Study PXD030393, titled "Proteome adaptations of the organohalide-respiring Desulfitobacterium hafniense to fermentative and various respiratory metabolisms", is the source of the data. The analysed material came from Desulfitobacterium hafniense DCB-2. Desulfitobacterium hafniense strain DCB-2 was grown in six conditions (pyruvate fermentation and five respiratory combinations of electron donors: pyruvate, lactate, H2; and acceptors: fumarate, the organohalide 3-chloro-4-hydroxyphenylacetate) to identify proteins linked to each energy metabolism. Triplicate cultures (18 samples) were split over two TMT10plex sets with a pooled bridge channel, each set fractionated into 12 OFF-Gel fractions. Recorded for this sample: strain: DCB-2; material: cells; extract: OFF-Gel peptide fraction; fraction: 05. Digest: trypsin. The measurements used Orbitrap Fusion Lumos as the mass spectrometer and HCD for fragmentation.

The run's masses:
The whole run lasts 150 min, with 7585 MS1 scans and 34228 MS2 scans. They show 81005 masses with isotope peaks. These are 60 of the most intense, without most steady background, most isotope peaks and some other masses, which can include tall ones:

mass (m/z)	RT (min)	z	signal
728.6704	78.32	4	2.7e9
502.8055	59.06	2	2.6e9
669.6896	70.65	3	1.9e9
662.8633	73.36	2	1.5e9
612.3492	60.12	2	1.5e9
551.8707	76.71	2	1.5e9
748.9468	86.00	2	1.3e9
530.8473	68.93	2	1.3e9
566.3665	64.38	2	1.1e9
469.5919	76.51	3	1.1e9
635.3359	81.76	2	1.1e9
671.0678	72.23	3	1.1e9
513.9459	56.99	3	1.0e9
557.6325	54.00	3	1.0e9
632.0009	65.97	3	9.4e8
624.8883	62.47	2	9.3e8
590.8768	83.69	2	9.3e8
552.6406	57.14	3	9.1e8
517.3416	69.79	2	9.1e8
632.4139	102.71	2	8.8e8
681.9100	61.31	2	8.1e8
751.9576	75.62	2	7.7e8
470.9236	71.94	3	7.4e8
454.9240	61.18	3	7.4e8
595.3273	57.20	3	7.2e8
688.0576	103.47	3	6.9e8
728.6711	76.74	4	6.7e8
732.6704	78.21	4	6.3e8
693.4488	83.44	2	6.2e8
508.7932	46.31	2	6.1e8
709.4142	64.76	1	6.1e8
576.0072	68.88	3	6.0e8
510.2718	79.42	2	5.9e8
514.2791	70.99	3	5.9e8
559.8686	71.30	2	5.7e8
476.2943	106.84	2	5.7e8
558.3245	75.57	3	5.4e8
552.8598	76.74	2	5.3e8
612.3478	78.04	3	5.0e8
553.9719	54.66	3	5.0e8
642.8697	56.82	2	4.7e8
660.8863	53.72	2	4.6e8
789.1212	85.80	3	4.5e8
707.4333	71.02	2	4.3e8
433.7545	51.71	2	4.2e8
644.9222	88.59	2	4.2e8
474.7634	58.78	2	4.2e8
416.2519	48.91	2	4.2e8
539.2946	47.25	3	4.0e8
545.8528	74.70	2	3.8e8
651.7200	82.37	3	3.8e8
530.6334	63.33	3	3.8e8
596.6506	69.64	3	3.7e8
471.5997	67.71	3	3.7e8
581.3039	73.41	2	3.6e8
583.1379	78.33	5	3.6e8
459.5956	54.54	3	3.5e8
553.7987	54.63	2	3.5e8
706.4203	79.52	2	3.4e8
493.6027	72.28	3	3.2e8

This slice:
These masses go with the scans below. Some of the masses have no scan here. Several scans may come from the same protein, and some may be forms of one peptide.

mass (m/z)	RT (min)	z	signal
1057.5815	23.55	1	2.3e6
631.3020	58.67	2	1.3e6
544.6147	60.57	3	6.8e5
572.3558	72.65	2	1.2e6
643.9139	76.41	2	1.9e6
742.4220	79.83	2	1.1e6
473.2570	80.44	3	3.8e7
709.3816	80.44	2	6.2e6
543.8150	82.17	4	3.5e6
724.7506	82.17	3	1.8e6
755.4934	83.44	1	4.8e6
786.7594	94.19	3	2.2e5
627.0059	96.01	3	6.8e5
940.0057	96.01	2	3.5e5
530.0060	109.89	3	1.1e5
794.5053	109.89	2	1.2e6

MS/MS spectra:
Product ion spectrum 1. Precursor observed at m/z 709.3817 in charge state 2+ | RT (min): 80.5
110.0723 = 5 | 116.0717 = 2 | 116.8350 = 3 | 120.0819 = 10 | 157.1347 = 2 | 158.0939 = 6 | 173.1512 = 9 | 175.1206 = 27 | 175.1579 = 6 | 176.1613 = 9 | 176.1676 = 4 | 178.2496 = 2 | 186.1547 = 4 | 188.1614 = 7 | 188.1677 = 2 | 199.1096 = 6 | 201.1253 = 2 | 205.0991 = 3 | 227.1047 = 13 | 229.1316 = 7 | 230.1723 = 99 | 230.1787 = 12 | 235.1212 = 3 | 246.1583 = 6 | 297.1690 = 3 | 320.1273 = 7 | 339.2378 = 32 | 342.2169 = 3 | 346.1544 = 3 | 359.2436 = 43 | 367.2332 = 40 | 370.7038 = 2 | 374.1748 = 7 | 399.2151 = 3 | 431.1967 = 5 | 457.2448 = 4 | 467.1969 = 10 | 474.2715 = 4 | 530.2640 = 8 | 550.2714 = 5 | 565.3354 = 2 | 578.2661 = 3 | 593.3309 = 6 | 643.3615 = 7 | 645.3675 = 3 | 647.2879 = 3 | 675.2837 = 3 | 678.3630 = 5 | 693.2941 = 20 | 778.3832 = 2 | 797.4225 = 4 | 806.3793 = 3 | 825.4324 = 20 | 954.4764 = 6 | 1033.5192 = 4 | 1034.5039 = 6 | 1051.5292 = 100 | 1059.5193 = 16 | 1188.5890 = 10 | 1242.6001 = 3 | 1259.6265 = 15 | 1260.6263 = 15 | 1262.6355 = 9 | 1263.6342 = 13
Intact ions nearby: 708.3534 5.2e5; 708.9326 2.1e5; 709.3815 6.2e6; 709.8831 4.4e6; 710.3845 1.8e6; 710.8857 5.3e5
Marked peaks:
  175.1206 y1
  246.1583 y2
  359.2436 y3
  474.2715 y4
  678.3630 y6
  825.4324 y7
  954.4764 y8
  1051.5292 y9
  367.2332 b1
  593.3309 b3
  797.4225 b5
  399.2151 b5++
  1059.5193 b7
  530.2640 b7++
  158.0939 y1-NH3
  229.1316 y2-NH3
  342.2169 y3-NH3
  457.2448 y4-NH3
  1033.5192 y9-H2O
  1034.5039 y9-NH3
  339.2378 a1
  565.3354 a3
  199.1096 internal-PE-CO
  205.0991 internal-FG
  227.1047 internal-PE
  320.1273 internal-GFD
  374.1748 internal-PEF
  431.1967 internal-PEFG
  467.1969 internal-FGFD
  578.2661 internal-PEFGF
  693.2941 internal-PEFGFD
  110.0723 imm(H)
  120.0819 imm(F)
  230.1723 cleaved tag
What it could be:
1. [TMT6plex]-HPEFGFDIAR: high, 99%
From: Succinate--CoA ligase (ADP-forming) (Dhaf_3089, B8G051)

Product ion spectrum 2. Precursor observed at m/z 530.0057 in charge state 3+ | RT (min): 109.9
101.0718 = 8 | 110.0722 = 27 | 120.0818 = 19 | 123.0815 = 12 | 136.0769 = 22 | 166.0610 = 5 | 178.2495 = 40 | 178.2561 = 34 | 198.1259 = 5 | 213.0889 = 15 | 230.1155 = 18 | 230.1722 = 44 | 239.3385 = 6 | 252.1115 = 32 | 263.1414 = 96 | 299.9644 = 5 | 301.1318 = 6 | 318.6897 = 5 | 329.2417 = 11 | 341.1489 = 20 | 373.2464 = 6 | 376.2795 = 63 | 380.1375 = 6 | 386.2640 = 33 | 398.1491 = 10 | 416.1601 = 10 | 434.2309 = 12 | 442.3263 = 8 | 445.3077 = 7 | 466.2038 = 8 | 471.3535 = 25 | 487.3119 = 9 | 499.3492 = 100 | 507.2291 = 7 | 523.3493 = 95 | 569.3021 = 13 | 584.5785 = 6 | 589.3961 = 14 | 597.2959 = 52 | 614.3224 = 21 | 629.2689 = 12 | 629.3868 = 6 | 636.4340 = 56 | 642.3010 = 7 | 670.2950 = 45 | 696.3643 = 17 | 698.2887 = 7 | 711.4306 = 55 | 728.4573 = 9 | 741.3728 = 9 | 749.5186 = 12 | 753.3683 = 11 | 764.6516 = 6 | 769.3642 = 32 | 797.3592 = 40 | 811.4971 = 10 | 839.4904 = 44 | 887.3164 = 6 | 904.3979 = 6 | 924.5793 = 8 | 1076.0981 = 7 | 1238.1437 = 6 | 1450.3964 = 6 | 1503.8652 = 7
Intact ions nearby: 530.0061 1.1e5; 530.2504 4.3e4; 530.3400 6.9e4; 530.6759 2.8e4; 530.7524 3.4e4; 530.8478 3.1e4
Marked peaks:
  376.2795 y1
  523.3493 y2
  636.4340 y3
  749.5186 y4
  329.2417 b1
  386.2640 b2
  499.3492 b3
  711.4306 b5
  839.4904 b6
  471.3535 a3
  811.4971 a6
  341.1489 internal-PDQ
  101.0718 imm(Q)
  120.0818 imm(F)
  230.1722 cleaved tag
What it could be:
1. [TMT6plex]-VGIPDQILFK[TMT6plex]: high, 99%
From: Diguanylate cyclase and metal dependent phosphohydrolase (Dhaf_4565, B8FWR8)

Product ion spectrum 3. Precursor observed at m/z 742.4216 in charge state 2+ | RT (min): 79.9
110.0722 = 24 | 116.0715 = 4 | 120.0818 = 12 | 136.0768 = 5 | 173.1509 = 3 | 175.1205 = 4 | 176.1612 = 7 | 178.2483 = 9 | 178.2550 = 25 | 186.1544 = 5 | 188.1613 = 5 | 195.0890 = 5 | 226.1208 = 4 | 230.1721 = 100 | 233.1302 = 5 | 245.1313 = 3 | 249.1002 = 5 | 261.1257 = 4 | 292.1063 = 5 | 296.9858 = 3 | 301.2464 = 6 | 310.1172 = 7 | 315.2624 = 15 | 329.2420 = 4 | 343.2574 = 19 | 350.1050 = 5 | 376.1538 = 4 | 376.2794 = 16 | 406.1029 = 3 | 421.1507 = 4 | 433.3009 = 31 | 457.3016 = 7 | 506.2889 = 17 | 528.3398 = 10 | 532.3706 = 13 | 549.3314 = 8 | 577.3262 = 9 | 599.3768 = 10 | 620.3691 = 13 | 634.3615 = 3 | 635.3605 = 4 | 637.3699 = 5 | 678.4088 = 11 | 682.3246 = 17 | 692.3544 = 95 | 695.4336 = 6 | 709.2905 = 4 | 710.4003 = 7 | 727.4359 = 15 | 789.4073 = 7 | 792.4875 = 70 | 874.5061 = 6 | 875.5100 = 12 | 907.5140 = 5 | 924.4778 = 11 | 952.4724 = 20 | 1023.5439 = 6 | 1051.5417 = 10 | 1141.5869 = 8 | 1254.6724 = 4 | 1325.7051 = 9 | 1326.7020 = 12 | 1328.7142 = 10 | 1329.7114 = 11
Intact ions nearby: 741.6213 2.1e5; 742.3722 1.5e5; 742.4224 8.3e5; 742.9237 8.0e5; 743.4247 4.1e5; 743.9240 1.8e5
Marked peaks:
  376.2794 y1
  433.3009 y2
  532.3706 y3
  695.4336 y4
  792.4875 y5
  907.5140 y6
  1141.5869 y8
  343.2574 b1
  506.2889 b2
  577.3262 b3
  692.3544 b4
  789.4073 b5
  952.4724 b6
  1051.5417 b7
  678.4088 y4-NH3
  315.2624 a1
  549.3314 a3
  924.4778 a6
  1023.5439 a7
  233.1302 internal-PY-CO
  261.1257 internal-PY
  350.1050 internal-M[Dioxidation]AD
  376.1538 internal-DPY
  136.0768 imm(Y)
  230.1721 cleaved tag
What it could be:
1. [TMT6plex]-IM[Dioxidation]ADPYVGK[TMT6plex]: fairly high, 90%
From: Elongation factor G (fusA, B8G1W3)

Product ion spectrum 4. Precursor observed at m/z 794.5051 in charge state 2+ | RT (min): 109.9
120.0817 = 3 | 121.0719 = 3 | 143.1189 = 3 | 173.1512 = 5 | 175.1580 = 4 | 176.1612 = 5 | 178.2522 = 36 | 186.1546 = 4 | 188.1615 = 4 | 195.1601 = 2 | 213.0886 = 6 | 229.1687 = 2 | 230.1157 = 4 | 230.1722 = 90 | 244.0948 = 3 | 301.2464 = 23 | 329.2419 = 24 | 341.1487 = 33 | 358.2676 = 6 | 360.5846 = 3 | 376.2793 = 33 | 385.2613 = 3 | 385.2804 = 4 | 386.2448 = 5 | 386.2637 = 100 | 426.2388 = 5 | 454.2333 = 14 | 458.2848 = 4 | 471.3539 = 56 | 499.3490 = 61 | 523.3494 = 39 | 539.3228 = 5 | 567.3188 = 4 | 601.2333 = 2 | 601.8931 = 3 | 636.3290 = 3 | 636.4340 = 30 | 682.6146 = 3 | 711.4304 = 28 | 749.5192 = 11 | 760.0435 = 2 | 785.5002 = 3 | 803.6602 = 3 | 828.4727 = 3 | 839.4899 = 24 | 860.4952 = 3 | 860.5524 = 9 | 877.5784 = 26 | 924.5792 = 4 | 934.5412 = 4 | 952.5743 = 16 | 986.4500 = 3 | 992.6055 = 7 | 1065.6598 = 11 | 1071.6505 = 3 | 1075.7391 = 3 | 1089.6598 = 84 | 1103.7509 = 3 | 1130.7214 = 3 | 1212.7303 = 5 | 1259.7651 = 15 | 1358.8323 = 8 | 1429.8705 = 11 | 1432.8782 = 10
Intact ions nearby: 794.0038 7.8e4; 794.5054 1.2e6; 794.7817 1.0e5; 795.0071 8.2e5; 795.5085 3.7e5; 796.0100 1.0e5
Same neutral mass as scan 2, in a different charge state and at about the same time. Recurring here: that scan's b2, b3, b5, b6, y1, y2, y3 and y4.
Marked peaks:
  376.2793 y1
  523.3494 y2
  636.4340 y3
  749.5192 y4
  877.5784 y5
  992.6055 y6
  1089.6598 y7
  1259.7651 y9
  329.2419 b1
  386.2637 b2
  499.3490 b3
  711.4304 b5
  839.4899 b6
  952.5743 b7
  1065.6598 b8
  1212.7303 b9
  860.5524 y5-NH3
  1071.6505 y7-H2O
  301.2464 a1
  358.2676 a2
  471.3539 a3
  924.5792 a7
  785.5002 prec-H2O++
  213.0886 internal-PD
  244.0948 internal-DQ
  341.1487 internal-PDQ
  454.2333 internal-IPDQ
  567.3188 internal-PDQIL
  120.0817 imm(F)
  230.1722 cleaved tag
What it could be:
1. [TMT6plex]-VGIPDQILFK[TMT6plex]: high, 99%
From: Diguanylate cyclase and metal dependent phosphohydrolase (Dhaf_4565, B8FWR8)

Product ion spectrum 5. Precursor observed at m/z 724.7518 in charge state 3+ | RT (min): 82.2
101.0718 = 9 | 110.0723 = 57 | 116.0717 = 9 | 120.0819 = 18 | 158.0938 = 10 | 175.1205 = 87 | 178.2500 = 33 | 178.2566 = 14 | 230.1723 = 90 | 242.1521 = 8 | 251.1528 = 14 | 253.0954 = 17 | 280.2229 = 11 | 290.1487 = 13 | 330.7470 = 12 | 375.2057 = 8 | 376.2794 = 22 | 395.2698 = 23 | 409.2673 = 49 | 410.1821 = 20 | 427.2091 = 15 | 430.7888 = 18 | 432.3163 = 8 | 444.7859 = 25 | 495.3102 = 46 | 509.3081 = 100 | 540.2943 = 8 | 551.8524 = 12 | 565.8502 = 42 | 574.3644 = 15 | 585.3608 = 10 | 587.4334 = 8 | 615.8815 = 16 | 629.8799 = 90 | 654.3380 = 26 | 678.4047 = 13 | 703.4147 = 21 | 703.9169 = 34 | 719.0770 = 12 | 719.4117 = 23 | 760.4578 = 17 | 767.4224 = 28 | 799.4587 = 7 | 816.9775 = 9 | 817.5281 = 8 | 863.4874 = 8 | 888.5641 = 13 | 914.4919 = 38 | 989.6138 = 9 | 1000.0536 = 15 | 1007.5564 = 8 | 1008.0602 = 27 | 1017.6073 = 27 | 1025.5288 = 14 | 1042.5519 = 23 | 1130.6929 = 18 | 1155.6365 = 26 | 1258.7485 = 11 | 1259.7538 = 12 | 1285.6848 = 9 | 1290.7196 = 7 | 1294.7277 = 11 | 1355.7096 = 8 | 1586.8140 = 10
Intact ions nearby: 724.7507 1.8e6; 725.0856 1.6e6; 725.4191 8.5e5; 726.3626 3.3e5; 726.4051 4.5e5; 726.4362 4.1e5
Marked peaks:
  175.1205 y1
  290.1487 y2
  427.2091 y3
  540.2943 y4
  654.3380 y5
  767.4224 y6
  914.4919 y7
  1042.5519 y8
  1155.6365 y9
  1355.7096 y11
  587.4334 b1
  817.5281 b3
  409.2673 b3++
  888.5641 b4
  444.7859 b4++
  1017.6073 b5
  509.3081 b5++
  1130.6929 b6
  565.8502 b6++
  1258.7485 b7
  629.8799 b7++
  703.4147 b8++
  816.9775 b10++
  158.0938 y1-NH3
  410.1821 y3-NH3
  375.2057 y6-H2O++
  1025.5288 y8-NH3
  989.6138 a5
  719.0770 prec-NH3+++
  242.1521 internal-LQ
  251.1528 internal-LH
  253.0954 internal-HD
  101.0718 imm(Q)
  110.0723 imm(H)
  120.0819 imm(F)
  230.1723 cleaved tag
  703.9169 b8++ M+1
  719.4117 prec-NH3+++ M+1
  1259.7538 b7 M+1
What it could be:
1. [TMT6plex]-K[TMT6plex]TEAELQFLNLHDR: high, 99%
From: Diguanylate cyclase and metal dependent phosphohydrolase (Dhaf_4565, B8FWR8)

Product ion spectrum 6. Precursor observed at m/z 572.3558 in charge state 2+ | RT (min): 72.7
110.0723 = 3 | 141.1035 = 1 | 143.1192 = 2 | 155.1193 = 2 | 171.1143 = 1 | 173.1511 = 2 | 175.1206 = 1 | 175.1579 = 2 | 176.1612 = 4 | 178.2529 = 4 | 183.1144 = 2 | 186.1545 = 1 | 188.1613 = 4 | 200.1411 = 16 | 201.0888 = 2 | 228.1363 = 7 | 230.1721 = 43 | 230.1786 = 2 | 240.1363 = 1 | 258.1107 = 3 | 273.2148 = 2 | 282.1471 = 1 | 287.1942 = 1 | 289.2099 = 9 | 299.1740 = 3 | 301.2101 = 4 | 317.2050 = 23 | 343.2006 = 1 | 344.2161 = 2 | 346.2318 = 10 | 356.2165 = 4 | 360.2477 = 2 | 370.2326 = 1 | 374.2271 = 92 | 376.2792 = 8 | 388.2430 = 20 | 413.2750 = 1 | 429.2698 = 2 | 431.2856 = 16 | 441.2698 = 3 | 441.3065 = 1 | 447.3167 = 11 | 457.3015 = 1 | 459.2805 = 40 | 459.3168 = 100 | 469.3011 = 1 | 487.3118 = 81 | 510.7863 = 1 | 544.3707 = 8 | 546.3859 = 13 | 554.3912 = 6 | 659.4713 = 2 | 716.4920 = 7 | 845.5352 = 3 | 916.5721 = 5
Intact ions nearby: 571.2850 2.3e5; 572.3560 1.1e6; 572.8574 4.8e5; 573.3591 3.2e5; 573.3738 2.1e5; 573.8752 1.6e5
Marked peaks:
  376.2792 y1
  447.3167 y2
  546.3859 y3
  659.4713 y4
  716.4920 y5
  845.5352 y6
  916.5721 y7
  228.1363 b2
  299.1740 b3
  282.1471 b3-NH3
  200.1411 a2
  230.1721 cleaved tag
What it could be:
1. NIAEGIVAK[TMT6plex]: fairly high, 90%
From: Elongation factor G (fusA, B8G1W3)

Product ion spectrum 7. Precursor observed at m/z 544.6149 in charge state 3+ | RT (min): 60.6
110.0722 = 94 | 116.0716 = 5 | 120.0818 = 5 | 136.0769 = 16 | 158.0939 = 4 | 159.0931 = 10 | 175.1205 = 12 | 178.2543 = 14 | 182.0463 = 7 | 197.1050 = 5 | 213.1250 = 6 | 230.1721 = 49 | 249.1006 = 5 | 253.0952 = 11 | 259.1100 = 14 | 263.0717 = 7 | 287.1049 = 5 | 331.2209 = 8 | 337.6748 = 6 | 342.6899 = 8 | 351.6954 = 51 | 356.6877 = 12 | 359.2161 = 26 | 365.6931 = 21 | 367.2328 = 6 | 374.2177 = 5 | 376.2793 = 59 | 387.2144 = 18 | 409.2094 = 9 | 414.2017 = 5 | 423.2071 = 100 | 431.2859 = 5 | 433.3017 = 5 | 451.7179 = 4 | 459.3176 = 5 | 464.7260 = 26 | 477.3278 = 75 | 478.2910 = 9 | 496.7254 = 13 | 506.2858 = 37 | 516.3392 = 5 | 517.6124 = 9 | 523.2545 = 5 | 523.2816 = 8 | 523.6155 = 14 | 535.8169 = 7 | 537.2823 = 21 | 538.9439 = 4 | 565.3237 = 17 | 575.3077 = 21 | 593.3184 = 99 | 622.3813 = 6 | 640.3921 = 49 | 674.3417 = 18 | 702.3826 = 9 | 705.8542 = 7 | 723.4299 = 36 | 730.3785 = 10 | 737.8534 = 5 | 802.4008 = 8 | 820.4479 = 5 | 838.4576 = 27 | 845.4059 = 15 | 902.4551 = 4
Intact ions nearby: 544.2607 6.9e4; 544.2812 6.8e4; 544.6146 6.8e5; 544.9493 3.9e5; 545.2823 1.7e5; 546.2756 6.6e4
Marked peaks:
  376.2793 y1
  477.3278 y2
  640.3921 y3
  902.4551 y5
  359.2161 b1
  506.2858 b2
  593.3184 b3
  730.3785 b4
  365.6931 b4++
  845.4059 b5
  423.2071 b5++
  496.7254 b6++
  459.3176 y2-H2O
  622.3813 y3-H2O
  723.4299 y4-CH4SO
  838.4576 y5-CH4SO
  575.3077 b3-H2O
  356.6877 b4-H2O++
  414.2017 b5-H2O++
  331.2209 a1
  478.2910 a2
  565.3237 a3
  702.3826 a4
  523.2816 prec-CH4SO+++
  538.9439 prec-NH3+++
  253.0952 internal-HD
  263.0717 internal-DM[Oxidation]
  110.0722 imm(H)
  120.0818 imm(F)
  136.0769 imm(Y)
  230.1721 cleaved tag
  523.6155 prec-CH4SO+++ M+1
What it could be:
1. [TMT6plex]-EFSHDM[Oxidation]YTK[TMT6plex]: high, 99%
From: Uncharacterized protein (Dhaf_3204, B8G1H1)

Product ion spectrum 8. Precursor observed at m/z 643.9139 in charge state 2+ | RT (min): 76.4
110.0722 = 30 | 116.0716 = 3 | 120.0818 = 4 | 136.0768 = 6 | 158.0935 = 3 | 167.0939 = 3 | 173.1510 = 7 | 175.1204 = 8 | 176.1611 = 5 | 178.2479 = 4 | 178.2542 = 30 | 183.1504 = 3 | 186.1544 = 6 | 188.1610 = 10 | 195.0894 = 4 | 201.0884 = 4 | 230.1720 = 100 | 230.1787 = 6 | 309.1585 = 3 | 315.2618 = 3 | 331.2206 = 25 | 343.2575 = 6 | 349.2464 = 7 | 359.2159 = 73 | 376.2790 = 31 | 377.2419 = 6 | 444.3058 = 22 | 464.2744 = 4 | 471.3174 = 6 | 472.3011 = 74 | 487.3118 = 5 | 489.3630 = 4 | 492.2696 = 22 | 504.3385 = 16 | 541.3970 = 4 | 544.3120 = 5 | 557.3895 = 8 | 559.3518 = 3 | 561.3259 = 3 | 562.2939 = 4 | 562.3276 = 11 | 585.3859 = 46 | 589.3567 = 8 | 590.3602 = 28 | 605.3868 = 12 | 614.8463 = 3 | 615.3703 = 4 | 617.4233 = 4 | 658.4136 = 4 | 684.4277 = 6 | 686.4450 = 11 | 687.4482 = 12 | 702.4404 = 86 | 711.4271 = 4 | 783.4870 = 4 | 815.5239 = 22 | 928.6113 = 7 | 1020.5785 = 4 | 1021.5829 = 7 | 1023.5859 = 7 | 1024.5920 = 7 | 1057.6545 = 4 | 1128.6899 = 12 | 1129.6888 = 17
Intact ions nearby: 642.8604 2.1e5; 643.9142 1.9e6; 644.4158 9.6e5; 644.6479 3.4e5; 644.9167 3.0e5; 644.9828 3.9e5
Marked peaks:
  376.2790 y1
  504.3385 y2
  605.3868 y3
  702.4404 y4
  815.5239 y5
  928.6113 y6
  359.2159 b1
  472.3011 b2
  585.3859 b3
  783.4870 b5
  487.3118 y2-NH3
  684.4277 y4-H2O
  331.2206 a1
  444.3058 a2
  557.3895 a3
  230.1720 cleaved tag
What it could be:
1. [TMT6plex]-EILPTQK[TMT6plex]: high, 99%
From: Succinate--CoA ligase (ADP-forming) (Dhaf_3089, B8G051)

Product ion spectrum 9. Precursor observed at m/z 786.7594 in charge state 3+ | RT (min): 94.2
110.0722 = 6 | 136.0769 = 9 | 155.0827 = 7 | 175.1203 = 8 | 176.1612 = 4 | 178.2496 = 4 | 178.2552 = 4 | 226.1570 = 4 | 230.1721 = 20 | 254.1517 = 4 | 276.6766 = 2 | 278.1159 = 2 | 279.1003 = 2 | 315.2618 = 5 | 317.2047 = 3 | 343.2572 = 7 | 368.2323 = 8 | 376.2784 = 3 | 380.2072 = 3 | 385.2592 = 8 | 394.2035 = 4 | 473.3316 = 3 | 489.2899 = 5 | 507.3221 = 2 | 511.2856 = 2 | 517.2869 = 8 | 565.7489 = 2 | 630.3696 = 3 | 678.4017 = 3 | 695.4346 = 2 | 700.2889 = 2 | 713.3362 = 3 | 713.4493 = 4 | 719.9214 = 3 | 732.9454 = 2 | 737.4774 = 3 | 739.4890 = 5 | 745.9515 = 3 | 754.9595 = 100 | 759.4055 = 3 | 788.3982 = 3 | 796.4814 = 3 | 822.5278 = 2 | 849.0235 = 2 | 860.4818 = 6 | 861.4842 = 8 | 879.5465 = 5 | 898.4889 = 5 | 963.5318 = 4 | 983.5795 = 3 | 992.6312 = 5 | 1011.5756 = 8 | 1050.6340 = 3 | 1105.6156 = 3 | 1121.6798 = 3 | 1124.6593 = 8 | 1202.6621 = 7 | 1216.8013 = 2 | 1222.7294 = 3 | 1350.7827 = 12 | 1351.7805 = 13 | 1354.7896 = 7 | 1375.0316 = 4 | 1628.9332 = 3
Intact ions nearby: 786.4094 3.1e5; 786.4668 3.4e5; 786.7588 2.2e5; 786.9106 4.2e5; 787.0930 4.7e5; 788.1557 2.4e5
Marked peaks:
  175.1203 y1
  678.4017 y6
  963.5318 y9
  1105.6156 y11
  1202.6621 y12
  317.2047 b1
  511.2856 b3
  394.2035 b5++
  489.2899 y4-NH3
  110.0722 imm(H)
  230.1721 cleaved tag
What it could be:
1. [TMT6plex]-SHGFEIQQPAAGLDTAFIAR: fairly high, 90%
From: Peptidase M20 domain-containing protein 2 (Dhaf_0758, B8FW36)

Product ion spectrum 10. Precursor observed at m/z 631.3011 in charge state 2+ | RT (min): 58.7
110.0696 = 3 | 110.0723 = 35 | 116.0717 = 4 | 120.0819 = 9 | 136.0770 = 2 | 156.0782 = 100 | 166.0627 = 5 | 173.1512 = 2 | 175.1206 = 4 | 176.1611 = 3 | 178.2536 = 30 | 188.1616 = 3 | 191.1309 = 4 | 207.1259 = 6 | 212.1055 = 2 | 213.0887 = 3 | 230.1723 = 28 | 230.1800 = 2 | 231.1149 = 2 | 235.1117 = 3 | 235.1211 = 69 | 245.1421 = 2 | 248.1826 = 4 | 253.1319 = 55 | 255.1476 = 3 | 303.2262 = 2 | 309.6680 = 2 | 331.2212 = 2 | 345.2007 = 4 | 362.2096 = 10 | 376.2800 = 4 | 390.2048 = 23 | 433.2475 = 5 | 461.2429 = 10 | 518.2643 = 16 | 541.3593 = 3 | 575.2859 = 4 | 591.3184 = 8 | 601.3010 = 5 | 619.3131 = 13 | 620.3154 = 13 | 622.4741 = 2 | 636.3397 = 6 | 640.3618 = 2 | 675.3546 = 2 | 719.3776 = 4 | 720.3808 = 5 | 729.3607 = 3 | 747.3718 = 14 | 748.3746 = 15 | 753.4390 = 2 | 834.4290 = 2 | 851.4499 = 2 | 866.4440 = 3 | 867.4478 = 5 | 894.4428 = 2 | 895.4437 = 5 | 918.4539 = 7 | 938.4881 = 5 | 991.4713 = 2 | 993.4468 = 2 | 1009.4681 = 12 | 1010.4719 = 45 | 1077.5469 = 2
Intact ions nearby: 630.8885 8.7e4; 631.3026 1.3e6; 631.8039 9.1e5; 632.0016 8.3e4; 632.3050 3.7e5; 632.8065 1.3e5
Marked peaks:
  156.0782 y1
  253.1319 y2
  390.2048 b1
  461.2429 b2
  518.2643 b3
  619.3131 b4
  747.3718 b5
  894.4428 b6
  1009.4681 b7
  235.1211 y2-H2O
  601.3010 b4-H2O
  729.3607 b5-H2O
  362.2096 a1
  433.2475 a2
  591.3184 a4
  719.3776 a5
  866.4440 a6
  213.0887 internal-DP
  110.0723 imm(H)
  120.0819 imm(F)
  230.1723 cleaved tag
What it could be:
1. [TMT6plex]-C[Carbamidomethyl]AGTQFDPH: high, 99%
From: Diguanylate cyclase and metal dependent phosphohydrolase (Dhaf_4565, B8FWR8)

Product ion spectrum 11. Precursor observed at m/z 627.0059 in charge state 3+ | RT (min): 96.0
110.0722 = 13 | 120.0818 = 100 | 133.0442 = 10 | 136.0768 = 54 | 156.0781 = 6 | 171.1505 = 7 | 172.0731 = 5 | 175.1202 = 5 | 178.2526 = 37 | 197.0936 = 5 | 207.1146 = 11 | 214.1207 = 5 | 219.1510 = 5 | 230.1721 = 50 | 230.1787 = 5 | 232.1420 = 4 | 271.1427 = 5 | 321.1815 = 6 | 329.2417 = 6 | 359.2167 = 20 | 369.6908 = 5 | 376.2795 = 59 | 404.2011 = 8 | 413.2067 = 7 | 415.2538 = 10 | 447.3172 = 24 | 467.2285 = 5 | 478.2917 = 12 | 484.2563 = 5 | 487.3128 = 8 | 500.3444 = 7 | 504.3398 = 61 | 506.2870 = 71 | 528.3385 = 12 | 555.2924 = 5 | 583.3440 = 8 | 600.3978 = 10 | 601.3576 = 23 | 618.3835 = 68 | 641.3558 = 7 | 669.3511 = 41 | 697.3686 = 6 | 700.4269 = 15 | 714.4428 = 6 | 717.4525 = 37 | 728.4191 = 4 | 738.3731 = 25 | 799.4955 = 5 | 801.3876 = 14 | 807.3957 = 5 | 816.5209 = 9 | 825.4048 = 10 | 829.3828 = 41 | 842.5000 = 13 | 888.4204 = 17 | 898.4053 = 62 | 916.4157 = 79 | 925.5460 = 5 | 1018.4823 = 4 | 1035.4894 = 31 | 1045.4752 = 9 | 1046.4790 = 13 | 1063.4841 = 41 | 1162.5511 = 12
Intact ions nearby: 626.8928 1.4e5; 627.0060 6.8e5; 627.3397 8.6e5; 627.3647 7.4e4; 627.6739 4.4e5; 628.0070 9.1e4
Marked peaks:
  376.2795 y1
  447.3172 y2
  504.3398 y3
  618.3835 y4
  717.4525 y5
  816.5209 y6
  359.2167 b1
  506.2870 b2
  669.3511 b3
  829.3828 b4
  916.4157 b5
  1063.4841 b6
  1162.5511 b7
  487.3128 y3-NH3
  601.3576 y4-NH3
  700.4269 y5-NH3
  799.4955 y6-NH3
  898.4053 b5-H2O
  1045.4752 b6-H2O
  478.2917 a2
  641.3558 a3
  801.3876 a4
  888.4204 a5
  1035.4894 a6
  172.0731 internal-NG
  214.1207 internal-VN
  271.1427 internal-VNG
  120.0818 imm(F)
  133.0442 imm(C(cam))
  136.0768 imm(Y)
  230.1721 cleaved tag
What it could be:
1. [TMT6plex]-EFYC[Carbamidomethyl]SFVVNGAK[TMT6plex]: high, 99%
From: Succinate--CoA ligase (ADP-forming) (Dhaf_3089, B8G051)

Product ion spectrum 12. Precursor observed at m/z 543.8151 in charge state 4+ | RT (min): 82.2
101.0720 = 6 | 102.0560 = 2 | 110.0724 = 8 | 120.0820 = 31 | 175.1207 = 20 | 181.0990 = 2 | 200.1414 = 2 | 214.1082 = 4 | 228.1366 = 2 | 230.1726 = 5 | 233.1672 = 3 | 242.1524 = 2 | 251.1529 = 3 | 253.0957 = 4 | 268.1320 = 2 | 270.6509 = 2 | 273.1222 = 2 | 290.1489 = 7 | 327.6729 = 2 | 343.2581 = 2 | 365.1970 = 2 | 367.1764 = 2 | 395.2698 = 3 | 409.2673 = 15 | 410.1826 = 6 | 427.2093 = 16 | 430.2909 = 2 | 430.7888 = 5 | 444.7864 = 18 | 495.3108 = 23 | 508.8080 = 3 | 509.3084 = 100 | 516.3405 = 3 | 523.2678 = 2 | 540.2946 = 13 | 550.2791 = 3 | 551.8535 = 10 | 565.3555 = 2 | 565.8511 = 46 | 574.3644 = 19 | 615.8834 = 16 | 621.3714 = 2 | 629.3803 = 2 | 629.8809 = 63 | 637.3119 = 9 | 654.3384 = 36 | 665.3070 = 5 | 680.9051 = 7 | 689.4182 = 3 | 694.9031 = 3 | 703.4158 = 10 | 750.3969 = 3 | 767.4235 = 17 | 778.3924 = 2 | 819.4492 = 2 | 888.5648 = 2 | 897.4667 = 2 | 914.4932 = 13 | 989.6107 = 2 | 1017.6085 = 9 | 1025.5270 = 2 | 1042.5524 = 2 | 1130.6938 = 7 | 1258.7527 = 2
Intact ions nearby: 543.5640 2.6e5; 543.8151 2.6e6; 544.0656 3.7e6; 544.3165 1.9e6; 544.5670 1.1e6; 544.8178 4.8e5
The same neutral mass as scan 5, at another charge and at about the same time. Shared peaks include that scan's y1, y2, y3, y4, y5, y6, y7 and y8.
Marked peaks:
  175.1207 y1
  290.1489 y2
  427.2093 y3
  214.1082 y3++
  540.2946 y4
  270.6509 y4++
  654.3384 y5
  327.6729 y5++
  767.4235 y6
  914.4932 y7
  1042.5524 y8
  409.2673 b3++
  888.5648 b4
  444.7864 b4++
  1017.6085 b5
  509.3084 b5++
  1130.6938 b6
  565.8511 b6++
  1258.7527 b7
  629.8809 b7++
  703.4158 b8++
  273.1222 y2-NH3
  410.1826 y3-NH3
  523.2678 y4-NH3
  637.3119 y5-NH3
  750.3969 y6-NH3
  897.4667 y7-NH3
  1025.5270 y8-NH3
  621.3714 b7-NH3++
  694.9031 b8-NH3++
  989.6107 a5
  200.1414 internal-LN-CO
  228.1366 internal-LN
  242.1524 internal-LQ
  251.1529 internal-LH
  253.0957 internal-HD
  365.1970 internal-NLH
  101.0720 imm(Q)
  102.0560 imm(E)
  110.0724 imm(H)
  120.0820 imm(F)
  230.1726 cleaved tag
What it could be:
1. [TMT6plex]-K[TMT6plex]TEAELQFLNLHDR: high, 99%
From: Diguanylate cyclase and metal dependent phosphohydrolase (Dhaf_4565, B8FWR8)

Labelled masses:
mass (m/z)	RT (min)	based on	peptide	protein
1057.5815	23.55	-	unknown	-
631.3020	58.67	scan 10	[TMT6plex]-C[Carbamidomethyl]AGTQFDPH	Diguanylate cyclase and metal dependent phosphohydrolase (B8FWR8)
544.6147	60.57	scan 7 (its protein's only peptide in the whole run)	[TMT6plex]-EFSHDM[Oxidation]YTK[TMT6plex]	Uncharacterized protein (B8G1H1) (rests on one peptide)
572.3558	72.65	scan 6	NIAEGIVAK[TMT6plex]	fusA
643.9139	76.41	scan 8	[TMT6plex]-EILPTQK[TMT6plex]	Succinate--CoA ligase (ADP-forming) (B8G051)
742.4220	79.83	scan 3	[TMT6plex]-IM[Dioxidation]ADPYVGK[TMT6plex]	fusA
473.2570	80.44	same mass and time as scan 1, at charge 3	[TMT6plex]-HPEFGFDIAR	Succinate--CoA ligase (ADP-forming) (B8G051)
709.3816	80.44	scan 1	[TMT6plex]-HPEFGFDIAR	Succinate--CoA ligase (ADP-forming) (B8G051)
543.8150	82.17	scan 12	[TMT6plex]-K[TMT6plex]TEAELQFLNLHDR	Diguanylate cyclase and metal dependent phosphohydrolase (B8FWR8)
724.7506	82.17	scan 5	[TMT6plex]-K[TMT6plex]TEAELQFLNLHDR	Diguanylate cyclase and metal dependent phosphohydrolase (B8FWR8)
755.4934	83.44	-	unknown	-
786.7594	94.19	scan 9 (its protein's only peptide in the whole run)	[TMT6plex]-SHGFEIQQPAAGLDTAFIAR	Peptidase M20 domain-containing protein 2 (B8FW36) (rests on one peptide)
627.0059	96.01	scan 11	[TMT6plex]-EFYC[Carbamidomethyl]SFVVNGAK[TMT6plex]	Succinate--CoA ligase (ADP-forming) (B8G051)
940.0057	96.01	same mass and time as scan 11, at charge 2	[TMT6plex]-EFYC[Carbamidomethyl]SFVVNGAK[TMT6plex]	Succinate--CoA ligase (ADP-forming) (B8G051)
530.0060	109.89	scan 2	[TMT6plex]-VGIPDQILFK[TMT6plex]	Diguanylate cyclase and metal dependent phosphohydrolase (B8FWR8)
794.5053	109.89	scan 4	[TMT6plex]-VGIPDQILFK[TMT6plex]	Diguanylate cyclase and metal dependent phosphohydrolase (B8FWR8)

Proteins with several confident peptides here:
- Scans 1, 8 and 11: 3 peptides of Succinate--CoA ligase (ADP-forming) (Dhaf_3089, B8G051). These scans cover residues 100-111, 218-227 and 347-353 of its 425 residues.
- Scans 2, 4, 5, 10 and 12: 3 peptides of Diguanylate cyclase and metal dependent phosphohydrolase (Dhaf_4565, B8FWR8). These scans cover residues 492-505, 712-721 and 816-824 of its 833 residues.
- Scans 3 and 6: 2 peptides of Elongation factor G (fusA, B8G1W3). These scans cover residues 315-323 and 680-688 of its 692 residues.